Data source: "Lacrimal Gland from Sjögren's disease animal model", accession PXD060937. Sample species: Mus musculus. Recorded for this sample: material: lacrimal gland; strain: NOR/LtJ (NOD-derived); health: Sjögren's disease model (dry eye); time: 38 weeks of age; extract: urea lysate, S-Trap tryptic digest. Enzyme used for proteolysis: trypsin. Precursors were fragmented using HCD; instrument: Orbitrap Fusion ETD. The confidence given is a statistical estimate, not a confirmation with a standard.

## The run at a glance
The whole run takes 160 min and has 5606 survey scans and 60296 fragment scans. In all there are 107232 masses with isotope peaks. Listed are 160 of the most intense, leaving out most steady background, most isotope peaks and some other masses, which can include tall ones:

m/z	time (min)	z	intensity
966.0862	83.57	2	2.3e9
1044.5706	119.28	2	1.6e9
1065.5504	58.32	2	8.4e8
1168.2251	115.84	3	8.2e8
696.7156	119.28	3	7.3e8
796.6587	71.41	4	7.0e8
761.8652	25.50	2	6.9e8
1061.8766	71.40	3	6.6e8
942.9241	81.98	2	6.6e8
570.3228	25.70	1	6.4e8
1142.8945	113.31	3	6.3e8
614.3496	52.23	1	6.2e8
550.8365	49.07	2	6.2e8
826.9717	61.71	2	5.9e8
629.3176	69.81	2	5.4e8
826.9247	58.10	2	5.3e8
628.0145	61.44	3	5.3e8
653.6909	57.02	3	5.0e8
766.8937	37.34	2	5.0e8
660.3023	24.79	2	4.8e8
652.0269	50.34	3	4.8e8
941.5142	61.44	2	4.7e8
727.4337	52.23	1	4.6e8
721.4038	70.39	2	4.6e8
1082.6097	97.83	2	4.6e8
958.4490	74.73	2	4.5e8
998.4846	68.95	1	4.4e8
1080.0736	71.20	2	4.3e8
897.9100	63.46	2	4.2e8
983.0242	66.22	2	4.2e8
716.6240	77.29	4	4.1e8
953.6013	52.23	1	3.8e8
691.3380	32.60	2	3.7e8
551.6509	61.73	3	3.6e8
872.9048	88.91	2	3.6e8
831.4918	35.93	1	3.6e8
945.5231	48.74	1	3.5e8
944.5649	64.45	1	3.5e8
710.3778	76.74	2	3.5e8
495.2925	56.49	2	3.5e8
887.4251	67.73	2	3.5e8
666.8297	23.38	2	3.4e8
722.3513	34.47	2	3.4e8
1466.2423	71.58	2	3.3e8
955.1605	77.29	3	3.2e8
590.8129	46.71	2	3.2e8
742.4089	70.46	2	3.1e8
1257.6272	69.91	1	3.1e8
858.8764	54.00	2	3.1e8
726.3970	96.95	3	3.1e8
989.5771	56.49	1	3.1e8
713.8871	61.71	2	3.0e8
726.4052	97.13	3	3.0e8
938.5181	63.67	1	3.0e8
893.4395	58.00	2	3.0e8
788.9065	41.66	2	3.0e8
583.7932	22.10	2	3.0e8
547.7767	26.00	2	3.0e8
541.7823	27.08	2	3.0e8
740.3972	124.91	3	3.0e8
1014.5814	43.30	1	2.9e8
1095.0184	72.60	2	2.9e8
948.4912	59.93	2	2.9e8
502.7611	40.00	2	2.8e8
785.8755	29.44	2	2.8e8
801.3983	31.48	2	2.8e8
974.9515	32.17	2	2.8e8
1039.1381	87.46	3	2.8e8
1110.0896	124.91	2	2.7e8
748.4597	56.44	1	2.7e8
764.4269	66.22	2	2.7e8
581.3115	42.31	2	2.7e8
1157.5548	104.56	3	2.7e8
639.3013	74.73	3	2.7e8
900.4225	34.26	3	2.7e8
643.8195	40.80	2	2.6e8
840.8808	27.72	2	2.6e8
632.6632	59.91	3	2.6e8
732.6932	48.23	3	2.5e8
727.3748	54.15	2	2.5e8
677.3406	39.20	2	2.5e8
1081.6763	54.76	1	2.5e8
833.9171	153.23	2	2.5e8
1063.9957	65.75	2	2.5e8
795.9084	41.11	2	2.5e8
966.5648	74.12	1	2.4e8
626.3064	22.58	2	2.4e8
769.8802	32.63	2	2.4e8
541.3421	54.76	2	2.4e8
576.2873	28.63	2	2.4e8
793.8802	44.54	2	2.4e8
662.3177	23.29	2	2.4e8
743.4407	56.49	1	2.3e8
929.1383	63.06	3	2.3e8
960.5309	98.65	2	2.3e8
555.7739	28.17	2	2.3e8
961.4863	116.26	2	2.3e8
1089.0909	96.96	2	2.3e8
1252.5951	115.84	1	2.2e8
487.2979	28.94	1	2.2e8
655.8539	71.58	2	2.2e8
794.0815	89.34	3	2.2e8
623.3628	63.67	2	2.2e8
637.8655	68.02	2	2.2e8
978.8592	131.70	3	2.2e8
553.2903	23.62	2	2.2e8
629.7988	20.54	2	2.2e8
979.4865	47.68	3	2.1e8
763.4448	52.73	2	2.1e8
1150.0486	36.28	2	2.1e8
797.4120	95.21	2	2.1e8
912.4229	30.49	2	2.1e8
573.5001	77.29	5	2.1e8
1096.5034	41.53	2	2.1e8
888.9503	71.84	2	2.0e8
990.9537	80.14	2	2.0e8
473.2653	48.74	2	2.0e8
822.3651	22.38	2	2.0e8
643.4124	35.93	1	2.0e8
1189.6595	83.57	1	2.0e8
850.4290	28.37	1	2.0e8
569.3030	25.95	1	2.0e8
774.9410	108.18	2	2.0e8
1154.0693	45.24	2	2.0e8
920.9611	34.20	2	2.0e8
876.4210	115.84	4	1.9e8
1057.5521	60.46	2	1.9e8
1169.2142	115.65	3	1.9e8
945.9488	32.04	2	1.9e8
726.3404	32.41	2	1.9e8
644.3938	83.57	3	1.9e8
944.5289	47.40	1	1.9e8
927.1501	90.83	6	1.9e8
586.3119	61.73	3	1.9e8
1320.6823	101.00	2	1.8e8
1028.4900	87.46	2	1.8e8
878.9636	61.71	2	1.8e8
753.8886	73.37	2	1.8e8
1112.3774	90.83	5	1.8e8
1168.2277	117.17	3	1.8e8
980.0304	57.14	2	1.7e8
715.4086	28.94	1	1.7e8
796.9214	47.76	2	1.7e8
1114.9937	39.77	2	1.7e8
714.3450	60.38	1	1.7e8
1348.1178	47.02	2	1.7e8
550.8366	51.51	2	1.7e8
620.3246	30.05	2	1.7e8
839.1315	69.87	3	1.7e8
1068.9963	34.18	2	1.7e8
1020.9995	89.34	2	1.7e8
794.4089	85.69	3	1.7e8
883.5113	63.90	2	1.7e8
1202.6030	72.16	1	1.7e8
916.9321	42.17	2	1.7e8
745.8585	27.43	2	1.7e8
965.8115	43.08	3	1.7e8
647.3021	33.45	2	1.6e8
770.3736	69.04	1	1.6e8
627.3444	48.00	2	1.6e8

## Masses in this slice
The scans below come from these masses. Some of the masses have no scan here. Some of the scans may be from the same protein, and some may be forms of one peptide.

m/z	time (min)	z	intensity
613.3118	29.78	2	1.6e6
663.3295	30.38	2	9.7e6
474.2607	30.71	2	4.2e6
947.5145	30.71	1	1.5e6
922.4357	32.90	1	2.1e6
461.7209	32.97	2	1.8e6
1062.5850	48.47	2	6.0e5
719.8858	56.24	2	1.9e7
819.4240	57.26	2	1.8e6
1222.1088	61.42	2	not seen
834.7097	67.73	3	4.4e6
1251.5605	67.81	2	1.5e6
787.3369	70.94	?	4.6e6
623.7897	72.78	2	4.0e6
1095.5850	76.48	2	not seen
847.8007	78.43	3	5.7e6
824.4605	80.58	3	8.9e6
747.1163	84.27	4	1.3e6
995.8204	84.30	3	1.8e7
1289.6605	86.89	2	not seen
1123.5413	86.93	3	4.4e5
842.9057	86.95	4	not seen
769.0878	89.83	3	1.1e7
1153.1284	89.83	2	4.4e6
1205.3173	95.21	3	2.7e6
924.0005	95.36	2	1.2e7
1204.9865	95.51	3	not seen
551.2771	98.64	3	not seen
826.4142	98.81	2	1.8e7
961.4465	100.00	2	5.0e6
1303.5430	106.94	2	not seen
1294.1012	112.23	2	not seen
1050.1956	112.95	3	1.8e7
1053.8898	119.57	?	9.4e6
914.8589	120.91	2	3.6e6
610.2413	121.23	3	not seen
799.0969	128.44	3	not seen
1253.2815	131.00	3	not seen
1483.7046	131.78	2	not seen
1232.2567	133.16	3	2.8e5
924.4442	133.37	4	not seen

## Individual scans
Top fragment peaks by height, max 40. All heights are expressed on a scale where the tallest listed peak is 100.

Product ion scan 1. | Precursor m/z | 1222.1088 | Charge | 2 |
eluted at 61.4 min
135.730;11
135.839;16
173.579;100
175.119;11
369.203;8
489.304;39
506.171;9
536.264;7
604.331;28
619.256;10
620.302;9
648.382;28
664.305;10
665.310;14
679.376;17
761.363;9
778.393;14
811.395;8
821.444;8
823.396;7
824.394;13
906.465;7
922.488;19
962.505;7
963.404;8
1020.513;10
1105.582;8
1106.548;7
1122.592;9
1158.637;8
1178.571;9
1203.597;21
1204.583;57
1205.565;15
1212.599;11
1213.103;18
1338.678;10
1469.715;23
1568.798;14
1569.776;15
Matched peaks: 175.119: y1 +R | 369.203: y3 +HG | 821.444: y7 | 922.488: y8 +T | 1122.592: y10 +TV | 1338.678: y12 +DT | 1469.715: y13 +M | 1568.798: y14 +V | 761.363: b8 | 1105.582: y10-NH3 | 1212.599: prec-H2O 2+ | 1213.103: prec-NH3 2+
First choice: MASVGLSDIVMDTTVTHTTIHGR isolated at M+1 (confidence 90%)
From: Basement membrane-specific heparan sulfate proteoglycan core protein (Hspg2, E9PZ16)

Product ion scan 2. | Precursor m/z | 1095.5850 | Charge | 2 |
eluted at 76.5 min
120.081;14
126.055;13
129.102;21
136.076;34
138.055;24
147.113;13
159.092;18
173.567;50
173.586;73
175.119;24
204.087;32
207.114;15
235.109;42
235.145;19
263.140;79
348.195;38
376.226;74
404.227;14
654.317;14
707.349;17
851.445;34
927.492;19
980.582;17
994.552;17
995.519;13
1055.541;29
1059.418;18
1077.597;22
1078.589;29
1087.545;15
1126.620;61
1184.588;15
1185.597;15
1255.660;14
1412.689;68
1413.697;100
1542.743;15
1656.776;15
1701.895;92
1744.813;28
Matched peaks: 175.119: y1 +R | 1126.620: y10 | 1255.660: y11 +E | 1701.895: y15 | 851.445: y15 2+ | 263.140: b2 +YV | 376.226: b3 +I | 235.145: a2 | 120.081: imm(F) | 136.076: imm(Y)
First choice: YVIIPTTFEPGHTGEFLLR (confidence 90%)
From: Calpain-5 (Capn5, O08688)

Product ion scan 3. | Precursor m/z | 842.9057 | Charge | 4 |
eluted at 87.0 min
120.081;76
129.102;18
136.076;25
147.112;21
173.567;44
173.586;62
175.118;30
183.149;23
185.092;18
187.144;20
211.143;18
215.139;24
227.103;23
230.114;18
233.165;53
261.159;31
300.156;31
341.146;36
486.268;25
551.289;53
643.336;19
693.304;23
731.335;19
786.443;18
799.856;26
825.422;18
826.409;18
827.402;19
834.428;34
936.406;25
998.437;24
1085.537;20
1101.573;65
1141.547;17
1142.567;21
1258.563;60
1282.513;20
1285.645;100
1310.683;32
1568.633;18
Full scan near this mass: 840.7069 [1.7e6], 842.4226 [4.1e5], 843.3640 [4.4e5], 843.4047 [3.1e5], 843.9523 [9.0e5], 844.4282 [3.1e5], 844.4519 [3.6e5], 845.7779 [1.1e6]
Matched peaks: 147.112: y1 +K | 786.443: y7 | 1101.573: y10 +PSM | 551.289: y10 2+ | 1285.645: y12 +PS | 643.336: y12 2+ | 261.159: b2 +FI | 1258.563: b10 | 799.856: b13 2+ +PEN | 129.102: y1-H2O | 233.165: a2 | 183.149: int PL-CO | 185.092: int PS | 211.143: int PL | 227.103: int EP | 341.146: int PEN | 486.268: int PLFQ | 120.081: imm(F)
First choice: FILDGWHEMEPENPLFQPSPSMNNLVAQK (confidence 90%)
From: Hydroxyacyl-coenzyme A dehydrogenase, mitochondrial (Hadh, Q61425)

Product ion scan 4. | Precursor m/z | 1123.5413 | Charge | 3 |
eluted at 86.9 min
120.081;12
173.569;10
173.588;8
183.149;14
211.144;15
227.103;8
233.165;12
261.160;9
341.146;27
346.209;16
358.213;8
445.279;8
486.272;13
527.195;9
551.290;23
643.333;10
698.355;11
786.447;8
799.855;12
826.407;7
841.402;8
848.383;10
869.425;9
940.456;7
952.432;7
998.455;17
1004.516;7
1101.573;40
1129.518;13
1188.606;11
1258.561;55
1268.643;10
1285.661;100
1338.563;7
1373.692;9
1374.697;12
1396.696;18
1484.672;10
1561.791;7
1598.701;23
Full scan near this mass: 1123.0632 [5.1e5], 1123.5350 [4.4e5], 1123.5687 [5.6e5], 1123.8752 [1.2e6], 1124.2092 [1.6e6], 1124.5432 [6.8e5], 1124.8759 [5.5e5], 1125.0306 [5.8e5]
Same neutral mass as scan 3, in a different charge state and at about the same time. The peaks in common include scan 3's b2, b10, b13 2+, y7, y10, y10 2+, y12 and y12 2+.
Matched peaks: 346.209: y3 +AQK | 445.279: y4 +V | 786.447: y7 +NNL | 1004.516: y9 +SM | 1101.573: y10 +P | 551.290: y10 2+ | 1188.606: y11 +S | 1285.661: y12 +P | 643.333: y12 2+ | 261.160: b2 +FI | 869.425: b7 | 1129.518: b9 +EM | 1258.561: b10 +E | 1484.672: b12 +PE | 1598.701: b13 +N | 799.855: b13 2+ | 848.383: b14 2+ +P | 1268.643: y12-NH3 | 1396.696: y13-NH3 | 698.355: y13-H2O 2+ | 233.165: a2 | 183.149: int PL-CO | 211.144: int PL | 227.103: int EP | 341.146: int PEN | 358.213: int PLF | 486.272: int PLFQ | 527.195: int HEME | 120.081: imm(F)
First choice: FILDGWHEMEPENPLFQPSPSMNNLVAQK (confidence 99%)
From: Hydroxyacyl-coenzyme A dehydrogenase, mitochondrial (Hadh, Q61425)

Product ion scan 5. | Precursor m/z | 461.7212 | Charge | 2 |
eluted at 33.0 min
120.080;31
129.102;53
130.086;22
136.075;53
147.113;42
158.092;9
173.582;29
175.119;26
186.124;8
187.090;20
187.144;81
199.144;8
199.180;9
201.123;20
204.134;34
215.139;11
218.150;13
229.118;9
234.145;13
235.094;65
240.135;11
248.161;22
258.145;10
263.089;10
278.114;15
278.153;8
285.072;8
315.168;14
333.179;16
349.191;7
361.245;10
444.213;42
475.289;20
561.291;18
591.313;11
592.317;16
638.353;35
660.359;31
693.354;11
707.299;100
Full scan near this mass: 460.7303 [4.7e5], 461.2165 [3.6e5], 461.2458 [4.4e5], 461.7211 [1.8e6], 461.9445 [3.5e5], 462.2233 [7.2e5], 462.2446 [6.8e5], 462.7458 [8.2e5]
Matched peaks: 147.113: y1 +K | 204.134: y2 +G | 333.179: y3 +E | 561.291: y5 +VE | 660.359: y6 +V | 263.089: b2 +C(mmts)I | 129.102: y1-H2O | 130.086: y1-NH3 | 186.124: y2-H2O | 315.168: y3-H2O | 444.213: y4-H2O | 235.094: a2
First choice: C(mmts)IVVEEGK (confidence 90%)
From: Destrin (Dstn, Q9R0P5)

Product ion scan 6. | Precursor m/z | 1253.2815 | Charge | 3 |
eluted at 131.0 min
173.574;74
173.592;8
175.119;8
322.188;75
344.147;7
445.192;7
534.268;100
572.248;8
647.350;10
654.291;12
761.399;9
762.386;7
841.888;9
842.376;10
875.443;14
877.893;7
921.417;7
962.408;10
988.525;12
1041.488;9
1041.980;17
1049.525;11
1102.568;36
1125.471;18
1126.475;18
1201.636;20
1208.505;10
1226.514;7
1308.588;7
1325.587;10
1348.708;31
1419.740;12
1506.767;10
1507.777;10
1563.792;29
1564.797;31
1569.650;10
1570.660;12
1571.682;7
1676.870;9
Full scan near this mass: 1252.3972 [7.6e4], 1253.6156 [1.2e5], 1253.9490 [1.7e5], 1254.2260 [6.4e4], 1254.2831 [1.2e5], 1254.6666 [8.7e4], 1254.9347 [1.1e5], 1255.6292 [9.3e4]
Matched peaks: 175.119: y1 +R | 322.188: y2 +F | 534.268: y4 +PD | 647.350: y5 +I | 761.399: y6 +N | 875.443: y7 +N | 988.525: y8 +L | 1102.568: y9 +N | 1201.636: y10 +V | 1348.708: y11 +F | 1419.740: y12 +A | 1506.767: y13 +S | 1563.792: y14 +G | 1676.870: y15 +L | 572.248: b6 | 962.408: b9 +QDF | 1125.471: b10 +Y | 1226.514: b11 +T | 1325.587: b12 +V | 1569.650: b14 +ED | 1208.505: b11-H2O | 344.147: int VED | 445.192: int TVED | 1126.475: b10 isotope | 1507.777: y13 isotope | 1564.797: y14 isotope | 1570.660: b14 isotope
First choice: AGPSMQQDFYTVEDLASQLLGSAFVNLNNIPDFR (confidence 99%)
From: Exportin-5 (Xpo5, Q924C1)

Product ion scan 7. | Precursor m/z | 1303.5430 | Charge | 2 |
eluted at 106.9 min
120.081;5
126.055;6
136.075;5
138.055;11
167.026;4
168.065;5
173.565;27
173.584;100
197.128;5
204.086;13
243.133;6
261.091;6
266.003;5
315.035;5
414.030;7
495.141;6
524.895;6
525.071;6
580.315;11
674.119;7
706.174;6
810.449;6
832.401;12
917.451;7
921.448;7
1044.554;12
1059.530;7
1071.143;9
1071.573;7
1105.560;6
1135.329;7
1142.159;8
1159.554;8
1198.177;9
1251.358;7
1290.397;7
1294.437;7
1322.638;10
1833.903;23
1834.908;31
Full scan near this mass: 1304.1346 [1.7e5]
Matched peaks: 580.315: y4 | 832.401: y6 +HD | 1044.554: y8 +VL | 1159.554: y9 +D | 1322.638: y10 +Y | 1833.903: y15 | 917.451: y15 2+ | 261.091: b2 +ME | 674.119: b5 +C(mmts)C(mmts)D | 414.030: int C(mmts)C(mmts)D | 136.075: imm(Y) | 1834.908: y15 isotope
First choice: MEC(mmts)C(mmts)DVPAETLYDVLHDIEYR (confidence 90%)
From: START domain-containing protein 10 (Stard10, Q9JMD3)

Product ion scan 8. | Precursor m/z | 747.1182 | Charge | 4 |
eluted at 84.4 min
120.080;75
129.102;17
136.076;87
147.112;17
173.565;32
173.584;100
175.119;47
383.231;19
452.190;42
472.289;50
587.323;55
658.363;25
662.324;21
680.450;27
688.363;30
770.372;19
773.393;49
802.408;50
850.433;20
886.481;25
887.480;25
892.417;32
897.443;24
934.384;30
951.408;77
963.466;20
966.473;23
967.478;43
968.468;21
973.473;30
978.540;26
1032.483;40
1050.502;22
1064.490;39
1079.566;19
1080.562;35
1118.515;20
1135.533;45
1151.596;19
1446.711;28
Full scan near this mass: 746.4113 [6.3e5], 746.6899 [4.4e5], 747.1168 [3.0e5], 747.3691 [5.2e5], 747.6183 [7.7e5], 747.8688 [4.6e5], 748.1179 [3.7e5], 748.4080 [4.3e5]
Matched peaks: 175.119: y1 +R | 472.289: y4 +SPL | 587.323: y5 +D | 688.363: y6 +T | 802.408: y7 +N | 951.408: y8 +C(mmts) | 1064.490: y9 +L | 1135.533: y10 +A | 1446.711: y13 +PTI | 968.468: y17 2+ | 452.190: b4 | 662.324: b6 +PL | 892.417: b8 +TE | 963.466: b9 +A | 1050.502: b10 +S | 770.372: b14 2+ | 934.384: y8-NH3 | 1118.515: y10-NH3 | 1032.483: b10-H2O | 383.231: int PTIA | 136.076: imm(Y)
First choice: ADHQPLTEASYVNLPTIALC(mmts)NTDSPLR (confidence 99%)
From: Small ribosomal subunit protein uS2 (Rpsa, P14206)

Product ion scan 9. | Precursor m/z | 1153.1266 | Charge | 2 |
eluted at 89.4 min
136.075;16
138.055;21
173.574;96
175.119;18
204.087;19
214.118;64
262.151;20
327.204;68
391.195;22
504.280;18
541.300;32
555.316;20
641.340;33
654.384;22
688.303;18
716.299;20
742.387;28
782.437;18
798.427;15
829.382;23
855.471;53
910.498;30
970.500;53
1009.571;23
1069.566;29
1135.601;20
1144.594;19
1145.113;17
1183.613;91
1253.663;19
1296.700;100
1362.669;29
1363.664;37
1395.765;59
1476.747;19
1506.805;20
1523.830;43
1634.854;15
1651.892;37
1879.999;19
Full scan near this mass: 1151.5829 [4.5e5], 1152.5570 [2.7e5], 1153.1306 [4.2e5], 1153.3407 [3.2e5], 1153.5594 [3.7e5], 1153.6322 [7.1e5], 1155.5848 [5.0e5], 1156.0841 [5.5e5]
Matched peaks: 175.119: y1 +R | 262.151: y2 +S | 391.195: y3 +E | 504.280: y4 +I | 641.340: y5 +H | 742.387: y6 +T | 855.471: y7 +L | 970.500: y8 +D | 1069.566: y9 +V | 1183.613: y10 +N | 1296.700: y11 +I | 1395.765: y12 +V | 1523.830: y13 +Q | 1651.892: y14 +Q | 1879.999: y16 +DL | 214.118: b2 +VN | 327.204: b3 +I | 541.300: b5 +VD | 654.384: b6 +L | 782.437: b7 +Q | 910.498: b8 +Q | 1009.571: b9 +V | 1506.805: y13-NH3 | 1634.854: y14-NH3
First choice: VNIVDLQQVINVDLTHIESR (confidence 99%)
From: E3 UFM1-protein ligase 1 (Ufl1, Q8CCJ3)

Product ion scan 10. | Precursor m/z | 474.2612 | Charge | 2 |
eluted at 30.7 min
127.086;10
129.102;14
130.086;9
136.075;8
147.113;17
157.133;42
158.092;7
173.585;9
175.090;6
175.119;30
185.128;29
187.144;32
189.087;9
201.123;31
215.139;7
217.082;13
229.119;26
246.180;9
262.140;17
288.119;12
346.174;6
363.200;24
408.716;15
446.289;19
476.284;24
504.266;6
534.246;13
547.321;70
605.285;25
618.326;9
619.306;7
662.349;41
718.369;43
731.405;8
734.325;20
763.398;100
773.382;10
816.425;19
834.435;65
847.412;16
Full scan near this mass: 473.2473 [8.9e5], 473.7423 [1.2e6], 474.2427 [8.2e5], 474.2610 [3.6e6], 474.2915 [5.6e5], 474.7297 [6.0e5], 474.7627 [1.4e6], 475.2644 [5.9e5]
Matched peaks: 175.119: y1 +R | 363.200: y3 +ST | 476.284: y4 +L | 547.321: y5 +A | 662.349: y6 +D | 763.398: y7 +T | 834.435: y8 +A | 185.128: b2 +IA | 158.092: y1-NH3 | 346.174: y3-NH3 | 816.425: y8-H2O | 408.716: y8-H2O 2+ | 157.133: a2 | 189.087: int ST | 201.123: int LS | 217.082: int TD | 288.119: int ATD
First choice: IATDALSTR (confidence 99%)
From: Mast cell carboxypeptidase A (Cpa3, P15089)

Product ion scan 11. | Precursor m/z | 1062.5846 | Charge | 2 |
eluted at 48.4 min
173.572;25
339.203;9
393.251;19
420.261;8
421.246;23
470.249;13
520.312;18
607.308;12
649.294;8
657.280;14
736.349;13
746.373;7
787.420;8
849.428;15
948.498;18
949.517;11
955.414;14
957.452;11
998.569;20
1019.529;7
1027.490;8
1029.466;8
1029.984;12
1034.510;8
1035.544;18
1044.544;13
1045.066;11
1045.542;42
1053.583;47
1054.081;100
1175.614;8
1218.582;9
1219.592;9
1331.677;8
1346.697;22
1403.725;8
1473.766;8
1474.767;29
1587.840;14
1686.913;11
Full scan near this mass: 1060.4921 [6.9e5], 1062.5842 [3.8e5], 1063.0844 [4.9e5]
Matched peaks: 470.249: y4 | 607.308: y5 +H | 736.349: y6 +E | 849.428: y7 +L | 948.498: y8 +V | 1175.614: y10 +NI | 1346.697: y12 +GN | 1474.767: y13 +Q | 1587.840: y14 +L | 1686.913: y15 +V | 998.569: y18 2+ +PLV | 339.203: b3 +QPL | 420.261: b4-H2O | 421.246: b4-NH3 | 520.312: b5-NH3 | 1053.583: prec-H2O 2+ | 1054.081: prec-NH3 2+
First choice: QPLVVLQGNNIVLEHHASR (confidence 99%)
From: Basement membrane-specific heparan sulfate proteoglycan core protein (Hspg2, E9PZ16)

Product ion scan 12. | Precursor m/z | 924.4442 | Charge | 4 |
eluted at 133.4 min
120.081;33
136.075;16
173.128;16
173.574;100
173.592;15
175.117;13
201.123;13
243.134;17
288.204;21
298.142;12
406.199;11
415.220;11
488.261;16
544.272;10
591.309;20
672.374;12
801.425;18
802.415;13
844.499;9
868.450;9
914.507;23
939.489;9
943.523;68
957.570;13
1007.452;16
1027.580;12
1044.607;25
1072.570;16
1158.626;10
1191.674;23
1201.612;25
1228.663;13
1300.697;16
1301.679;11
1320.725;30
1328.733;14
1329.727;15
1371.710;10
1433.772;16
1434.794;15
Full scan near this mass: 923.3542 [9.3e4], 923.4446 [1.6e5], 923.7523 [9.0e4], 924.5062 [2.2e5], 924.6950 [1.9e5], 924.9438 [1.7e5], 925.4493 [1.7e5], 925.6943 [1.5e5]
Matched peaks: 175.117: y1 +R | 288.204: y2 +I | 591.309: y5 +TSD | 943.523: y9 | 1072.570: y10 +E | 1201.612: y11 +E | 1371.710: y13 +AV | 201.123: b2 +TV | 1007.452: b9 | 415.220: y8-NH3 2+ | 173.128: a2 | 298.142: int EPA | 120.081: imm(F)
First choice: TVC(mmts)TDITNLMFNFLASDFLMAVEEPAAITSDIR (confidence 90%)
From: E3 UFM1-protein ligase 1 (Ufl1, Q8CCJ3)

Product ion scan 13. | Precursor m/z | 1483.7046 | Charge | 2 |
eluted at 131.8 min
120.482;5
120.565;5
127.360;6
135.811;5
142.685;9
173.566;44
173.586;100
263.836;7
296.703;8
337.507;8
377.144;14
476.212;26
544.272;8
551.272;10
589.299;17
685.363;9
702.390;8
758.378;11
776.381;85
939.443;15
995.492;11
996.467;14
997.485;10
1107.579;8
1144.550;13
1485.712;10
Matched peaks: 551.272: y5 | 776.381: y7 +PQ | 939.443: y8 +Y | 996.467: y9 +G | 377.144: b3 +DNF | 476.212: b4 +V | 589.299: b5 +I | 702.390: b6 +I | 1107.579: b9 +YEL | 758.378: y7-H2O | 685.363: b6-NH3
First choice: DNFVIIYELLDELMDFGYPQTTDSK (confidence 90%)
From: AP-1 complex subunit mu-1 (Ap1m1, P35585)

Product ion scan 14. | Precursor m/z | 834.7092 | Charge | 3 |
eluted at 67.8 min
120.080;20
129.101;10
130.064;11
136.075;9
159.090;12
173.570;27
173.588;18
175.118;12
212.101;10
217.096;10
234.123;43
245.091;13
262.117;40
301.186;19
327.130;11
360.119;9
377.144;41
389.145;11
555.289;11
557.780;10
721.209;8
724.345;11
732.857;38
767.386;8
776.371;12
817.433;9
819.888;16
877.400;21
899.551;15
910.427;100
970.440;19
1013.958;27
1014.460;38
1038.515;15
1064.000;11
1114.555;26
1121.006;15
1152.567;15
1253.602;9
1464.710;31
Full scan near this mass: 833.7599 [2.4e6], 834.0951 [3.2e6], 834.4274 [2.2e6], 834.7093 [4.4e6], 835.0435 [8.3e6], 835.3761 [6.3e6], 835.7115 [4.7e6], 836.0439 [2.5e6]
Matched peaks: 175.118: y1 +R | 910.427: y7 | 1038.515: y8 +K | 1152.567: y9 +N | 1253.602: y10 +T | 1464.710: y12 +PN | 732.857: y12 2+ | 776.371: y13 2+ +S | 819.888: y14 2+ +S | 877.400: y15 2+ +D | 970.440: y16 2+ +W | 1013.958: y17 2+ +S | 1121.006: y19 2+ +DV | 262.117: b2 +NF | 377.144: b3 +D | 724.345: y12-NH3 2+ | 245.091: b2-NH3 | 360.119: b3-NH3 | 234.123: a2 | 212.101: int PN | 389.145: int SWD | 555.289: int PNTNK | 120.080: imm(F) | 136.075: imm(Y) | 159.090: imm(W) | 1014.460: y17 2+ isotope
First choice: NFDVSWDSSPNTNKPC(mmts)LNVYR (confidence 99%)
From: Mast cell carboxypeptidase A (Cpa3, P15089)

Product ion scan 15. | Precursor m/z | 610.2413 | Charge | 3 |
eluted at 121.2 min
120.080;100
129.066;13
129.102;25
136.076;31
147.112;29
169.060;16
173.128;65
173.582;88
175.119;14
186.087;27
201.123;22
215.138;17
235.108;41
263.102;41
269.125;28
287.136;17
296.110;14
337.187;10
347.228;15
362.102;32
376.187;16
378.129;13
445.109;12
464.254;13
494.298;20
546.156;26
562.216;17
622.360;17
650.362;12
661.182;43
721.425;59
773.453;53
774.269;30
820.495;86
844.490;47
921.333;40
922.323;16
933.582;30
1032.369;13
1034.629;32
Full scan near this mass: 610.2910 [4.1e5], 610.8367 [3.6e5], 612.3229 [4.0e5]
Matched peaks: 147.112: y1 +K | 296.110: y2 +C(mmts) | 445.109: y3 +C(mmts) | 546.156: y4 +T | 661.182: y5 +D | 774.269: y6 +L | 921.333: y7 +F | 201.123: b2 +TV | 562.216: b5 +MDD | 129.102: y1-H2O | 1032.369: y8-NH3 | 173.128: a2 | 362.102: int MDD | 376.187: int FLD | 378.129: int DDF | 120.080: imm(F)
First choice: TVMDDFAQFLDTC(mmts)C(mmts)K (confidence 99%)
From: Albumin (Alb, P07724)

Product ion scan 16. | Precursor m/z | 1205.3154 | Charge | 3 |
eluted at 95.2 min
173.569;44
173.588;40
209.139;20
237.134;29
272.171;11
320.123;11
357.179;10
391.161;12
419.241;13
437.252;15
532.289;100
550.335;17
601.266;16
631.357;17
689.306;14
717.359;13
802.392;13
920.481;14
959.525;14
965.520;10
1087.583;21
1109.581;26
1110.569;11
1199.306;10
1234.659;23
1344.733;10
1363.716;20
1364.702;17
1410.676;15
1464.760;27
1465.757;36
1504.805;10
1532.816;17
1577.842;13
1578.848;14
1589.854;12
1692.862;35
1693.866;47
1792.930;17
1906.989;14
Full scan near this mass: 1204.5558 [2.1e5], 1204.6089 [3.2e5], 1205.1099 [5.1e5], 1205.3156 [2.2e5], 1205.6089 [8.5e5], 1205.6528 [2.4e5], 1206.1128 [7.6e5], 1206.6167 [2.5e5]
Matched peaks: 1344.733: y12 | 920.481: y17 2+ | 1532.816: y32 2+ | 237.134: b2 +HV | 437.252: b4 +TV | 550.335: b5 +I | 965.520: b10 | 419.241: b4-H2O | 209.139: a2 | 1199.306: prec-H2O 3+
First choice: HVTVIGGGLMGAGIAQVAAATGHTVVLVDQ(deam)TEDILAK (confidence 40%) or HVTVIGGGLMGAGIAQVAAATGHTVVLVDQTEDILAK isolated at M+1 (confidence 5%)
From: Hydroxyacyl-coenzyme A dehydrogenase, mitochondrial (Hadh, Q61425), if the peptide is right

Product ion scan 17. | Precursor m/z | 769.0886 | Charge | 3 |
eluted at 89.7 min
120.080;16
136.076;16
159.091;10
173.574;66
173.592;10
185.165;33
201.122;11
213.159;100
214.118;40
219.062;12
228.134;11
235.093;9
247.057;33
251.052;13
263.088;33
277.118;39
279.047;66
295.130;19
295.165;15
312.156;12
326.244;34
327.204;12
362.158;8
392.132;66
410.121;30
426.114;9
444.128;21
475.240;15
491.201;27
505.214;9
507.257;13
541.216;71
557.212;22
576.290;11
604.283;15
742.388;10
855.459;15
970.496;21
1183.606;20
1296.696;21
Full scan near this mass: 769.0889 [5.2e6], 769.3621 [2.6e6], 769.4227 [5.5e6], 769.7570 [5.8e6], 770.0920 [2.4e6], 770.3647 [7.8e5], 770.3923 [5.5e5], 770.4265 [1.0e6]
The same neutral mass as scan 9, in a different charge state and at about the same time. The peaks in common include scan 9's b2, b3, y6, y7, y8, y10 and y11.
Matched peaks: 742.388: y6 | 855.459: y7 +L | 970.496: y8 +D | 1183.606: y10 +NV | 1296.696: y11 +I | 214.118: b2 +VN | 327.204: b3 +I
First choice: VNIVDLQQVINVDLTHIESR (confidence 90%)
From: E3 UFM1-protein ligase 1 (Ufl1, Q8CCJ3)

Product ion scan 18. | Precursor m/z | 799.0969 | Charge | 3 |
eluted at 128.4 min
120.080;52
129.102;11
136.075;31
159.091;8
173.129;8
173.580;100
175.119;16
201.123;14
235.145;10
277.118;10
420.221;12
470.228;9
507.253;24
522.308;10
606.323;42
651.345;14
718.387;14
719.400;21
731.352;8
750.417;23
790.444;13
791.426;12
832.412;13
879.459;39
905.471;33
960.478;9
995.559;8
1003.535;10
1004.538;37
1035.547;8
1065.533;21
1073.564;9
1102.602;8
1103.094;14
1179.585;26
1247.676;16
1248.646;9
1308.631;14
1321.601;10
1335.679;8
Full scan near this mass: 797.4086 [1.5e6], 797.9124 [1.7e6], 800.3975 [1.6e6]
Matched peaks: 175.119: y1 +R | 420.221: y4 +STG | 507.253: y5 +S | 606.323: y6 +V | 719.400: y7 +I | 790.444: y8 +A | 905.471: y9 +D | 1004.538: y10 +V | 1247.676: y13 +GSV | 1035.547: b10 | 470.228: b5-H2O | 136.075: imm(Y)
First choice: ETSLGLLTGYLGSVVDAIVSSTGR (confidence 90%)
From: RasGAP-activating-like protein 1 (Rasal1, Q9Z268)

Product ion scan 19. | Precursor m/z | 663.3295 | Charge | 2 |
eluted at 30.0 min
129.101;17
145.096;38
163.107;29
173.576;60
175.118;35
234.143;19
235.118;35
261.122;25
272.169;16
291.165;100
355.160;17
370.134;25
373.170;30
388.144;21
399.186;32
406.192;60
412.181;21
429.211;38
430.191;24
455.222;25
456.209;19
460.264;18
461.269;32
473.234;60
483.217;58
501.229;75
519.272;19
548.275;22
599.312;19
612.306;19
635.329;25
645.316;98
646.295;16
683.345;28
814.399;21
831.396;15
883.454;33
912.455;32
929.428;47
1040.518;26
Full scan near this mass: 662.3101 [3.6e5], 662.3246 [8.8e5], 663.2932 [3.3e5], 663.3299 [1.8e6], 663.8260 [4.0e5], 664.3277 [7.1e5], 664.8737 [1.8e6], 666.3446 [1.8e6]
Matched peaks: 175.118: y1 +R | 272.169: y2 +P | 912.455: y9 | 1040.518: y11 +GA
First choice: GN(deam)LGAGNGNLQGPR (confidence 45%) or GEVGPPGPSGSTGAR (confidence 5%)
From: Matrin-3 (Matr3, Q8K310), if the peptide is right

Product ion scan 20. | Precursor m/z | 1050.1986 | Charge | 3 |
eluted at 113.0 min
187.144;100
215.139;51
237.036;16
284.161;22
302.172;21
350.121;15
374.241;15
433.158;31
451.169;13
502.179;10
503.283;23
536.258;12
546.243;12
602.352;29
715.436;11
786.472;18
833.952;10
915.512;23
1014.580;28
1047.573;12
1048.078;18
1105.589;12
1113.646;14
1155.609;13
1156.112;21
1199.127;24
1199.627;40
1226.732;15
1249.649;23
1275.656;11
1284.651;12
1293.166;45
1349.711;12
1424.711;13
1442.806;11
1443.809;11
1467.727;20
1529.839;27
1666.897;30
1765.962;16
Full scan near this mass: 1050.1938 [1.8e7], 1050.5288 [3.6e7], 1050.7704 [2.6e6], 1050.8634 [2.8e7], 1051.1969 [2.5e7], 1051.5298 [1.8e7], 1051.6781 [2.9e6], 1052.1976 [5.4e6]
Matched peaks: 374.241: y3 +NLK | 503.283: y4 +E | 602.352: y5 +V | 715.436: y6 +I | 786.472: y7 +A | 915.512: y8 +E | 1014.580: y9 +V | 1113.646: y10 +V | 1226.732: y11 +L | 1442.806: y13 +TD | 1529.839: y14 +S | 1666.897: y15 +H | 833.952: y15 2+ | 1765.962: y16 +V | 1047.573: y20 2+ | 1155.609: y22 2+ +TD | 1199.127: y23 2+ +S | 1249.649: y24 2+ +T | 1293.166: y25 2+ +S | 1349.711: y26 2+ +L | 1467.727: y28 2+ +SC(mmts) | 215.139: b2 +TL | 302.172: b3 +S | 451.169: b4 +C(mmts) | 1284.651: y25-NH3 2+ | 284.161: b3-H2O | 433.158: b4-H2O | 546.243: b5-H2O | 187.144: a2 | 237.036: int SC(mmts) | 350.121: int LSC(mmts) | 1048.078: y20 2+ isotope | 1156.112: y22 2+ isotope | 1199.627: y23 2+ isotope | 1443.809: y13 isotope
First choice: TLSC(mmts)LSTSTDAASVVHSTDLVVEAIVENLK (confidence 99%)
From: Hydroxyacyl-coenzyme A dehydrogenase, mitochondrial (Hadh, Q61425)

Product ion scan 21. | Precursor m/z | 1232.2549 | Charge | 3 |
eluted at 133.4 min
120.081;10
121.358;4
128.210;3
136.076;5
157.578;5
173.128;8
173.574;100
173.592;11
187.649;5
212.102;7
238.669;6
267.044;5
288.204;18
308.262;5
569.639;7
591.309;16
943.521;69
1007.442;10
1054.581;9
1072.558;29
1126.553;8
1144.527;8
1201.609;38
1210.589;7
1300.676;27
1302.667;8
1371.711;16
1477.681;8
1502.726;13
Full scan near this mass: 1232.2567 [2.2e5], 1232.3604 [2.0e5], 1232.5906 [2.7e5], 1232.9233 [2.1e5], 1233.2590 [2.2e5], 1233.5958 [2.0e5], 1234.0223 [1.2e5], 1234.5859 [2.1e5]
The same neutral mass as scan 12, at another charge and at about the same time. Shared peaks include that scan's b9, y2, y5, y9, y10, y11 and y13.
Matched peaks: 288.204: y2 +IR | 591.309: y5 +TSD | 943.521: y9 | 1072.558: y10 +E | 1201.609: y11 +E | 1300.676: y12 +V | 1371.711: y13 +A | 1007.442: b9 | 173.128: a2 | 120.081: imm(F)
First choice: TVC(mmts)TDITNLMFNFLASDFLMAVEEPAAITSDIR (confidence 90%)
From: E3 UFM1-protein ligase 1 (Ufl1, Q8CCJ3)

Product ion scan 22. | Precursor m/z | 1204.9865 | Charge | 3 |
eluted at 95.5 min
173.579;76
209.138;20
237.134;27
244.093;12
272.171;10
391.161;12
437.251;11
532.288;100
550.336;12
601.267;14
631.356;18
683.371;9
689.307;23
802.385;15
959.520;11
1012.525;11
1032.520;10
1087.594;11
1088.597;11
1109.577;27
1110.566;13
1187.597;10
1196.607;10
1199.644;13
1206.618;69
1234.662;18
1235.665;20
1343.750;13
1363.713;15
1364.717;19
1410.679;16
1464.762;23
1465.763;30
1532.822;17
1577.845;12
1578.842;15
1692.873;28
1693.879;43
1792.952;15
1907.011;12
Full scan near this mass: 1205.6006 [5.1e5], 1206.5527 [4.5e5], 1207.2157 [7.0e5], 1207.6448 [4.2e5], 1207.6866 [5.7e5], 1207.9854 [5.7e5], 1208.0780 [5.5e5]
Matched peaks: 1032.520: y9 | 1343.750: y12 +VLV | 237.134: b2 +HV | 437.251: b4 +TV | 550.336: b5 +I | 209.138: a2
First choice: HVTVIGGGLMGAGIAQVAAATGHTVVLVDQTEDILAK (confidence 60%)
From: Hydroxyacyl-coenzyme A dehydrogenase, mitochondrial (Hadh, Q61425), if the peptide is right
Likely interfering peptide: FDGALNVDLTEFQTNLVPYPR, charge 2, m/z 1205.11; its peaks: 272.171: y2 | 391.161: b4 | 532.288: y4 | 631.356: y5 | 1087.594: y9 | 1234.662: y10

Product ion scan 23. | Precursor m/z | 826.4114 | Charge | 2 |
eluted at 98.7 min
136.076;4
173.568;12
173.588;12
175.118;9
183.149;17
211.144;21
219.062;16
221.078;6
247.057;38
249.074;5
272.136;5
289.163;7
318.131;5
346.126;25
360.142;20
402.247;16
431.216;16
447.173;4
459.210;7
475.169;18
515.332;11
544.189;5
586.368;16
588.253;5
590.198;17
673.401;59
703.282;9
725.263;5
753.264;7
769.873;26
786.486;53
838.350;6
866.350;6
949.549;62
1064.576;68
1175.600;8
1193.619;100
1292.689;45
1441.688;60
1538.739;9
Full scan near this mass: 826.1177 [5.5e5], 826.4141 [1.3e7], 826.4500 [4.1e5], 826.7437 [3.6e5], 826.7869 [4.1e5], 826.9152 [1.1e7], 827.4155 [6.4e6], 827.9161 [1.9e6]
Matched peaks: 175.118: y1 +R | 289.163: y2 +N | 402.247: y3 +L | 515.332: y4 +I | 586.368: y5 +A | 673.401: y6 +S | 786.486: y7 +L | 949.549: y8 +Y | 1064.576: y9 +D | 1193.619: y10 +E | 1292.689: y11 +V | 1441.688: y12 +C(mmts) | 1538.739: y13 +P | 769.873: y13 2+ | 211.144: b2 +LP | 360.142: b3 +C(mmts) | 459.210: b4 +V | 588.253: b5 +E | 703.282: b6 +D | 866.350: b7 +Y | 272.136: y2-NH3 | 1175.600: y10-H2O | 183.149: a2 | 431.216: a4 | 838.350: a7 | 219.062: int PC(mmts)-CO | 221.078: int C(mmts)V-CO | 247.057: int PC(mmts) | 249.074: int C(mmts)V | 346.126: int PC(mmts)V | 475.169: int PC(mmts)VE | 590.198: int PC(mmts)VED | 753.264: int PC(mmts)VEDY | 136.076: imm(Y)
First choice: LPC(mmts)VEDYLSAILNR (confidence 99%)
From: Albumin (Alb, P07724)

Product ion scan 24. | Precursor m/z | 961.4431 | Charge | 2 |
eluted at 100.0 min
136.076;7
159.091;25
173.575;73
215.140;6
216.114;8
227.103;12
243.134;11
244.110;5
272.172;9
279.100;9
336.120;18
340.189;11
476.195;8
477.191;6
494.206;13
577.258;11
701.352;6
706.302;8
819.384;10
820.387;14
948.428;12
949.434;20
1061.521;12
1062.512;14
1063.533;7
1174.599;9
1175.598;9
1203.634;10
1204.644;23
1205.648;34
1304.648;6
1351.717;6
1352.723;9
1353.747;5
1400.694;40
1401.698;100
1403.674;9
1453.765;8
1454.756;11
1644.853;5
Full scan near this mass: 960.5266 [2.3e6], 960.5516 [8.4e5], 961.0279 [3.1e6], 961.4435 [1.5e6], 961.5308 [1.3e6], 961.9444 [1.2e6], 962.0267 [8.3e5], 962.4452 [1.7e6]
Matched peaks: 272.172: y2 +PR | 577.258: y5 +GC(mmts)V | 706.302: y6 +E | 819.384: y7 +L | 948.428: y8 +E | 1061.521: y9 +L | 1174.599: y10 +L | 1400.694: y12 +PE | 279.100: b2 +YD | 336.120: b3 +G | 340.189: int PEL | 136.076: imm(Y) | 159.091: imm(W) | 1175.598: y10 isotope
First choice: YDGWPELLELEGC(mmts)VPR (confidence 99%)
From: Protein FAM3D (Fam3d, P97805)

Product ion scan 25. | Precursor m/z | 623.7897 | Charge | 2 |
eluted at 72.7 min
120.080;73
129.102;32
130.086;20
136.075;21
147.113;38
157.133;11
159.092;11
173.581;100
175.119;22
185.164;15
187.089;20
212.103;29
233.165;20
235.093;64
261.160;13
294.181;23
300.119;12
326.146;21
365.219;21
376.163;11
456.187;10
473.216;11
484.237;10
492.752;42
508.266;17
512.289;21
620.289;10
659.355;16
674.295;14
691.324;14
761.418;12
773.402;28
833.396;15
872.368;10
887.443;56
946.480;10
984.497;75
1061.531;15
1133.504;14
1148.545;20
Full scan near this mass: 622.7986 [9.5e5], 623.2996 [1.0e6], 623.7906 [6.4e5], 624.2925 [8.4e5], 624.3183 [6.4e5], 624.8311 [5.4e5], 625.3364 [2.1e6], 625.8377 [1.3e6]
Matched peaks: 147.113: y1 +K | 294.181: y2 +F | 365.219: y3 +A | 512.289: y4 +F | 659.355: y5 +F | 773.402: y6 +N | 887.443: y7 +N | 984.497: y8 +P | 492.752: y8 2+ | 1133.504: y9 +C(mmts) | 129.102: y1-H2O | 130.086: y1-NH3 | 484.237: y8-NH3 2+ | 235.093: a2 | 212.103: int PN | 326.146: int PNN | 376.163: int NNF | 473.216: int PNNF | 620.289: int PNNFF | 691.324: int PNNFFA | 120.080: imm(F)
First choice: IC(mmts)PNNFFAFK (confidence 99%)
From: Protein FAM3D (Fam3d, P97805)

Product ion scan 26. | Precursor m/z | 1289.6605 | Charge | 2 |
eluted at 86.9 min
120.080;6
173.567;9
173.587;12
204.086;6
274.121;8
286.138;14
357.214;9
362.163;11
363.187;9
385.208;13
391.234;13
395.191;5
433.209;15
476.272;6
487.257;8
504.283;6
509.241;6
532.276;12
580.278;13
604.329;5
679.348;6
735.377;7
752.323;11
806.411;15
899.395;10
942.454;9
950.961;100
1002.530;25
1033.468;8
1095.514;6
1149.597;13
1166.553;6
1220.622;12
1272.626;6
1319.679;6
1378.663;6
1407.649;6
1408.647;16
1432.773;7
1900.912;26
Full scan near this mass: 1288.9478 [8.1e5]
Matched peaks: 391.234: y3 +PFK | 1220.622: y12 | 1319.679: y13 +V | 1432.773: y14 +L | 362.163: b3 +C(mmts)IV | 1033.468: b9 | 1149.597: y22-H2O 2+ | 806.411: b15-H2O 2+ | 120.080: imm(F)
First choice: C(mmts)IVVEEGKEILVGDVGATITDPFK (confidence 90%)
From: Destrin (Dstn, Q9R0P5)

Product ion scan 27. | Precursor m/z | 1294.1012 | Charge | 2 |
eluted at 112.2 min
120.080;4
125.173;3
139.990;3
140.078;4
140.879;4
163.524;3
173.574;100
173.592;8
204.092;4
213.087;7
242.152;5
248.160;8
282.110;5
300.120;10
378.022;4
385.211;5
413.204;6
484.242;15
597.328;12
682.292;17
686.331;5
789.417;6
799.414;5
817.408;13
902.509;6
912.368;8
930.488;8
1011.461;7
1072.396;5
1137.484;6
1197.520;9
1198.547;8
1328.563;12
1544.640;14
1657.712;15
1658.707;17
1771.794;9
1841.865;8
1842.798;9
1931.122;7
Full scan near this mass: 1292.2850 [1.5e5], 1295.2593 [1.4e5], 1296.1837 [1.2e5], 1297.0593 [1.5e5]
Matched peaks: 248.160: y2 +TK | 682.292: y6 | 912.368: y8 +TE | 1011.461: y9 +V | 1197.520: y11 +GE | 1328.563: y12 +M | 1544.640: y14 +SE | 1657.712: y15 +L | 1841.865: y17 +AI | 817.408: b8 | 930.488: b9 +I | 799.414: b8-H2O | 789.417: a8 | 282.110: int PDS-H2O | 300.120: int PDS | 413.204: int LPDS | 484.242: int PDSLA | 597.328: int PDSLAI | 1658.707: y15 isotope
First choice: YGLPDSLAILSEMGEVTEGMMDTK (confidence 90%)
From: PAT complex subunit CCDC47 (Ccdc47, Q9D024)

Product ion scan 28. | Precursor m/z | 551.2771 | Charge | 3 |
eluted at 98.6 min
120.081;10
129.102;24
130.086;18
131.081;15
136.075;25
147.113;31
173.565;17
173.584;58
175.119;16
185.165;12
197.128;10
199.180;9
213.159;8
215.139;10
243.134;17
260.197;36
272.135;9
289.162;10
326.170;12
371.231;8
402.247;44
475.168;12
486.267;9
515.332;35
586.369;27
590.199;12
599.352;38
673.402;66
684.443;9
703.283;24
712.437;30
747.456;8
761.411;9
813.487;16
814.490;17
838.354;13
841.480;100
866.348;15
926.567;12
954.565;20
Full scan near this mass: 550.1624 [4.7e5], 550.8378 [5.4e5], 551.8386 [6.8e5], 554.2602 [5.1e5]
The same neutral mass as scan 23, in a different charge state and at about the same time. The peaks in common include scan 23's b6, b7, y1, y2, y3, y4, y5 and y6.
Matched peaks: 175.119: y1 +R | 289.162: y2 +N | 402.247: y3 +L | 515.332: y4 +I | 586.369: y5 +A | 673.402: y6 +S | 703.283: b6 | 866.348: b7 +Y | 272.135: y2-NH3 | 838.354: a7 | 475.168: int PC(mmts)VE | 590.199: int PC(mmts)VED | 136.075: imm(Y)
First choice: LPC(mmts)VEDYLSAILNR (confidence 99%)
From: Albumin (Alb, P07724)

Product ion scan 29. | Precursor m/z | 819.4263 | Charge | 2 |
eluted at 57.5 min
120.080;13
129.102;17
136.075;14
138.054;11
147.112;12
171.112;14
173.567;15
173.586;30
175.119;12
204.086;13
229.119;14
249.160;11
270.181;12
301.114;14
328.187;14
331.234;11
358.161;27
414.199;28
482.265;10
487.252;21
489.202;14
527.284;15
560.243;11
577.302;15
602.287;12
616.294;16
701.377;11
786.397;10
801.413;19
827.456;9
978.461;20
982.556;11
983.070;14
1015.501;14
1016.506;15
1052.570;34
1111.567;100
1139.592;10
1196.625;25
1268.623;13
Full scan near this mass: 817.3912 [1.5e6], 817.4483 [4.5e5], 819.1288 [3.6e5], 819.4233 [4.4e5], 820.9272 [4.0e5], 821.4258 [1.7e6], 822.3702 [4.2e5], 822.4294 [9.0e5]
Matched peaks: 147.112: y1 +K | 487.252: y5 | 616.294: y6 +E | 786.397: y8 +AV | 1111.567: y11 +PEV | 229.119: b2 +LD | 414.199: b4 +AN | 527.284: b5 +I | 129.102: y1-H2O | 270.181: int VAV | 301.114: int DAN
First choice: LDANIPEVAVEGPEGK (confidence 90%)
From: AHNAK nucleoprotein (Ahnak, E9Q616)

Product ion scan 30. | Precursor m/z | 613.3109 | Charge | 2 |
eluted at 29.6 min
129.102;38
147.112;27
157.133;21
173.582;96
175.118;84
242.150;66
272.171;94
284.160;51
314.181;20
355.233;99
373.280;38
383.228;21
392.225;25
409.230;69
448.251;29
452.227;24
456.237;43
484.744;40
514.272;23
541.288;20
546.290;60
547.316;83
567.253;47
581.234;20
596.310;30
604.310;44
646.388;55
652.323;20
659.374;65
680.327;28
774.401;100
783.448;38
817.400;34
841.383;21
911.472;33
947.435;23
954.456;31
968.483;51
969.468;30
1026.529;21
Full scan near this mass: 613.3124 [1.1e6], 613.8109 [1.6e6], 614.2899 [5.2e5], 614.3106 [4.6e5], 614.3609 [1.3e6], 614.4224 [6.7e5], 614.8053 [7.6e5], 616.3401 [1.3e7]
Matched peaks: 147.112: y1 +K | 567.253: y5 | 817.400: y7 +HL | 954.456: y8 +H | 129.102: y1-H2O | 157.133: a2 | 604.310: prec-H2O 2+
First choice: AISHHLC(mmts)GLTK (confidence 90%)
From: Asparaginyl-tRNA synthetase 1 (Nars1, A0A494BB81)

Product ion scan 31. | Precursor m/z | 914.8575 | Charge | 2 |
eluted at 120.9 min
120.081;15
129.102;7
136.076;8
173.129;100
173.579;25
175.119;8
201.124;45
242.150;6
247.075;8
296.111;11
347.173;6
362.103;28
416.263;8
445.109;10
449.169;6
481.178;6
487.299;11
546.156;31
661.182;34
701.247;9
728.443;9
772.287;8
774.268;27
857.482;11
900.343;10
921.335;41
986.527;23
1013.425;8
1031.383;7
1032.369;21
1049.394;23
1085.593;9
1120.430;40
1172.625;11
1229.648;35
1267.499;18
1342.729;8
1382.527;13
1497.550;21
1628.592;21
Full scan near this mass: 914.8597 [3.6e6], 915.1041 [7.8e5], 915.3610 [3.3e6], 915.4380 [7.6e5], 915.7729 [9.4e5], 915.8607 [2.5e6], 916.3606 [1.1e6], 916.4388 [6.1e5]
The same neutral mass as scan 15, in a different charge state and at about the same time. The peaks in common include scan 15's b2, y2, y3, y4, y5, y6 and y7.
Matched peaks: 296.111: y2 +C(mmts)K | 445.109: y3 +C(mmts) | 546.156: y4 +T | 661.182: y5 +D | 774.268: y6 +L | 921.335: y7 +F | 1049.394: y8 +Q | 1120.430: y9 +A | 1267.499: y10 +F | 1382.527: y11 +D | 1497.550: y12 +D | 1628.592: y13 +M | 201.124: b2 +TV | 129.102: y1-H2O | 1031.383: y8-H2O | 1032.369: y8-NH3 | 173.129: a2 | 247.075: int MD | 347.173: int FAQ | 362.103: int MDD | 449.169: int DDFA | 120.081: imm(F)
First choice: TVMDDFAQFLDTC(mmts)C(mmts)K (confidence 99%)
From: Albumin (Alb, P07724)

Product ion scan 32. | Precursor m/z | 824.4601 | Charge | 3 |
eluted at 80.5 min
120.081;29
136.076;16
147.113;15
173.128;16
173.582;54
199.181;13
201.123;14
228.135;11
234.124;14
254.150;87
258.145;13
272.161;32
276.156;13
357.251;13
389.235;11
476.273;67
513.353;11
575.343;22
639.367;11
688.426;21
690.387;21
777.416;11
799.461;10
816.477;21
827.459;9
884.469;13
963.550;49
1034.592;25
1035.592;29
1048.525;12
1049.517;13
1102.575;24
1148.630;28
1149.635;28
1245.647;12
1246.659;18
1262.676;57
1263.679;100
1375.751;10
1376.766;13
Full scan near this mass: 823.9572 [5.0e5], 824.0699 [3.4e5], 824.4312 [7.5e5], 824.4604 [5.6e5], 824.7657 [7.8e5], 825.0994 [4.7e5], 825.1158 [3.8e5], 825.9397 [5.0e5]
Matched peaks: 147.113: y1 +K
First choice: GPAIGGALPGISIQGPQGNLQMPGIK (confidence 60%) or GYRIQILSFAGKPLPQESPIEK (confidence 5%)
From: a variant or close relative of AHNAK nucleoprotein (Ahnak, E9Q616), if the peptide is right
Likely interfering peptide: ASLINNAFQLVSIEK, charge 2, m/z 823.96; its peaks: 272.161: b3 | 276.156: y2 | 476.273: y4 | 575.343: y5 | 688.426: y6 | 816.477: y7 | 963.550: y8 | 1034.592: y9 | 1148.630: y10 | 1262.676: y11 | 1375.751: y12

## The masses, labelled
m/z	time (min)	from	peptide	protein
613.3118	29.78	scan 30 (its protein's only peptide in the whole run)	AISHHLC(mmts)GLTK	Nars1 (rests on one peptide)
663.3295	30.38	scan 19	GN(deam)LGAGNGNLQGPR (only a guess)	Matr3, if the peptide is right
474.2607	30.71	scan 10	IATDALSTR	Cpa3
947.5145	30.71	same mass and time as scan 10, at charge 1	IATDALSTR	Cpa3
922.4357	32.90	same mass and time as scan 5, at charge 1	C(mmts)IVVEEGK	Dstn
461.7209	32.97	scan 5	C(mmts)IVVEEGK	Dstn
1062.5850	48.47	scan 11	QPLVVLQGNNIVLEHHASR	Hspg2
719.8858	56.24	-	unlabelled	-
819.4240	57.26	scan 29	LDANIPEVAVEGPEGK	Ahnak
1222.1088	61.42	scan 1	MASVGLSDIVMDTTVTHTTIHGR isolated at M+1	Hspg2
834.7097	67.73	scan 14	NFDVSWDSSPNTNKPC(mmts)LNVYR	Cpa3
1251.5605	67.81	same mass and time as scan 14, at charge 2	NFDVSWDSSPNTNKPC(mmts)LNVYR	Cpa3
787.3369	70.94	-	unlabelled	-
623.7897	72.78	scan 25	IC(mmts)PNNFFAFK	Fam3d
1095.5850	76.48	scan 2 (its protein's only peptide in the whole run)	YVIIPTTFEPGHTGEFLLR	Capn5 (rests on one peptide)
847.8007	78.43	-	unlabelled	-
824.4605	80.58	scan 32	GPAIGGALPGISIQGPQGNLQMPGIK (uncertain)	a variant or close relative of Ahnak, if the peptide is right
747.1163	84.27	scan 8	ADHQPLTEASYVNLPTIALC(mmts)NTDSPLR	Rpsa
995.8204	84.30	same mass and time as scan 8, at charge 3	ADHQPLTEASYVNLPTIALC(mmts)NTDSPLR	Rpsa
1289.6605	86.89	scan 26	C(mmts)IVVEEGKEILVGDVGATITDPFK	Dstn
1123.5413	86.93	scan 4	FILDGWHEMEPENPLFQPSPSMNNLVAQK	Hadh
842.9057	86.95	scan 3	FILDGWHEMEPENPLFQPSPSMNNLVAQK	Hadh
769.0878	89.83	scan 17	VNIVDLQQVINVDLTHIESR	Ufl1
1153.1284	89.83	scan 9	VNIVDLQQVINVDLTHIESR	Ufl1
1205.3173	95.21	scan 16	HVTVIGGGLMGAGIAQVAAATGHTVVLVDQ(deam)TEDILAK (only a guess)	Hadh, if the peptide is right
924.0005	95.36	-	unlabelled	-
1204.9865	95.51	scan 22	HVTVIGGGLMGAGIAQVAAATGHTVVLVDQTEDILAK (uncertain)	Hadh, if the peptide is right
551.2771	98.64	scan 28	LPC(mmts)VEDYLSAILNR	Alb
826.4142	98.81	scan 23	LPC(mmts)VEDYLSAILNR	Alb
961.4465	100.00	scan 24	YDGWPELLELEGC(mmts)VPR	Fam3d
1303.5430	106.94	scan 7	MEC(mmts)C(mmts)DVPAETLYDVLHDIEYR	Stard10
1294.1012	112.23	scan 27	YGLPDSLAILSEMGEVTEGMMDTK	Ccdc47
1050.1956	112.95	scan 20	TLSC(mmts)LSTSTDAASVVHSTDLVVEAIVENLK	Hadh
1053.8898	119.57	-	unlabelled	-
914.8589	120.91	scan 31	TVMDDFAQFLDTC(mmts)C(mmts)K	Alb
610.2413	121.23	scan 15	TVMDDFAQFLDTC(mmts)C(mmts)K	Alb
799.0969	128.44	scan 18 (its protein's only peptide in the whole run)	ETSLGLLTGYLGSVVDAIVSSTGR	Rasal1 (rests on one peptide)
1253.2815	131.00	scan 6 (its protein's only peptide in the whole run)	AGPSMQQDFYTVEDLASQLLGSAFVNLNNIPDFR	Xpo5 (rests on one peptide)
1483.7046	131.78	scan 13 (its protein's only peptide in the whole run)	DNFVIIYELLDELMDFGYPQTTDSK	Ap1m1 (rests on one peptide)
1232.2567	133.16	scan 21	TVC(mmts)TDITNLMFNFLASDFLMAVEEPAAITSDIR	Ufl1
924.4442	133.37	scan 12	TVC(mmts)TDITNLMFNFLASDFLMAVEEPAAITSDIR	Ufl1

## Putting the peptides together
- Scans 1 and 11: 2 peptides of Basement membrane-specific heparan sulfate proteoglycan core protein (Hspg2, E9PZ16). These scans cover residues 702-724 and 1027-1045 of its 4383 residues.
- Scans 3, 4 and 20: 2 peptides of Hydroxyacyl-coenzyme A dehydrogenase, mitochondrial (Hadh, Q61425). These scans cover residues 96-125 and 272-300 of its 314 residues. Scans 16 and 22 may belong here too.
- Scans 5 and 26: 2 peptides of Destrin (Dstn, Q9R0P5). These scans cover residues 46-69 of its 165 residues.
- Scans 9, 12, 17 and 21: 2 peptides of E3 UFM1-protein ligase 1 (Ufl1, Q8CCJ3). These scans cover residues 77-96 and 575-607 of its 793 residues.
- Scans 10 and 14: 2 peptides of Mast cell carboxypeptidase A (Cpa3, P15089). These scans cover residues 253-273 and 333-341 of its 417 residues.
- Scans 15, 23, 28 and 31: 2 peptides of Albumin (Alb, P07724). These scans cover residues 470-483 and 570-584 of its 608 residues.
- Scans 24 and 25: 2 peptides of Protein FAM3D (Fam3d, P97805). These scans cover residues 59-68 and 205-220 of its 223 residues.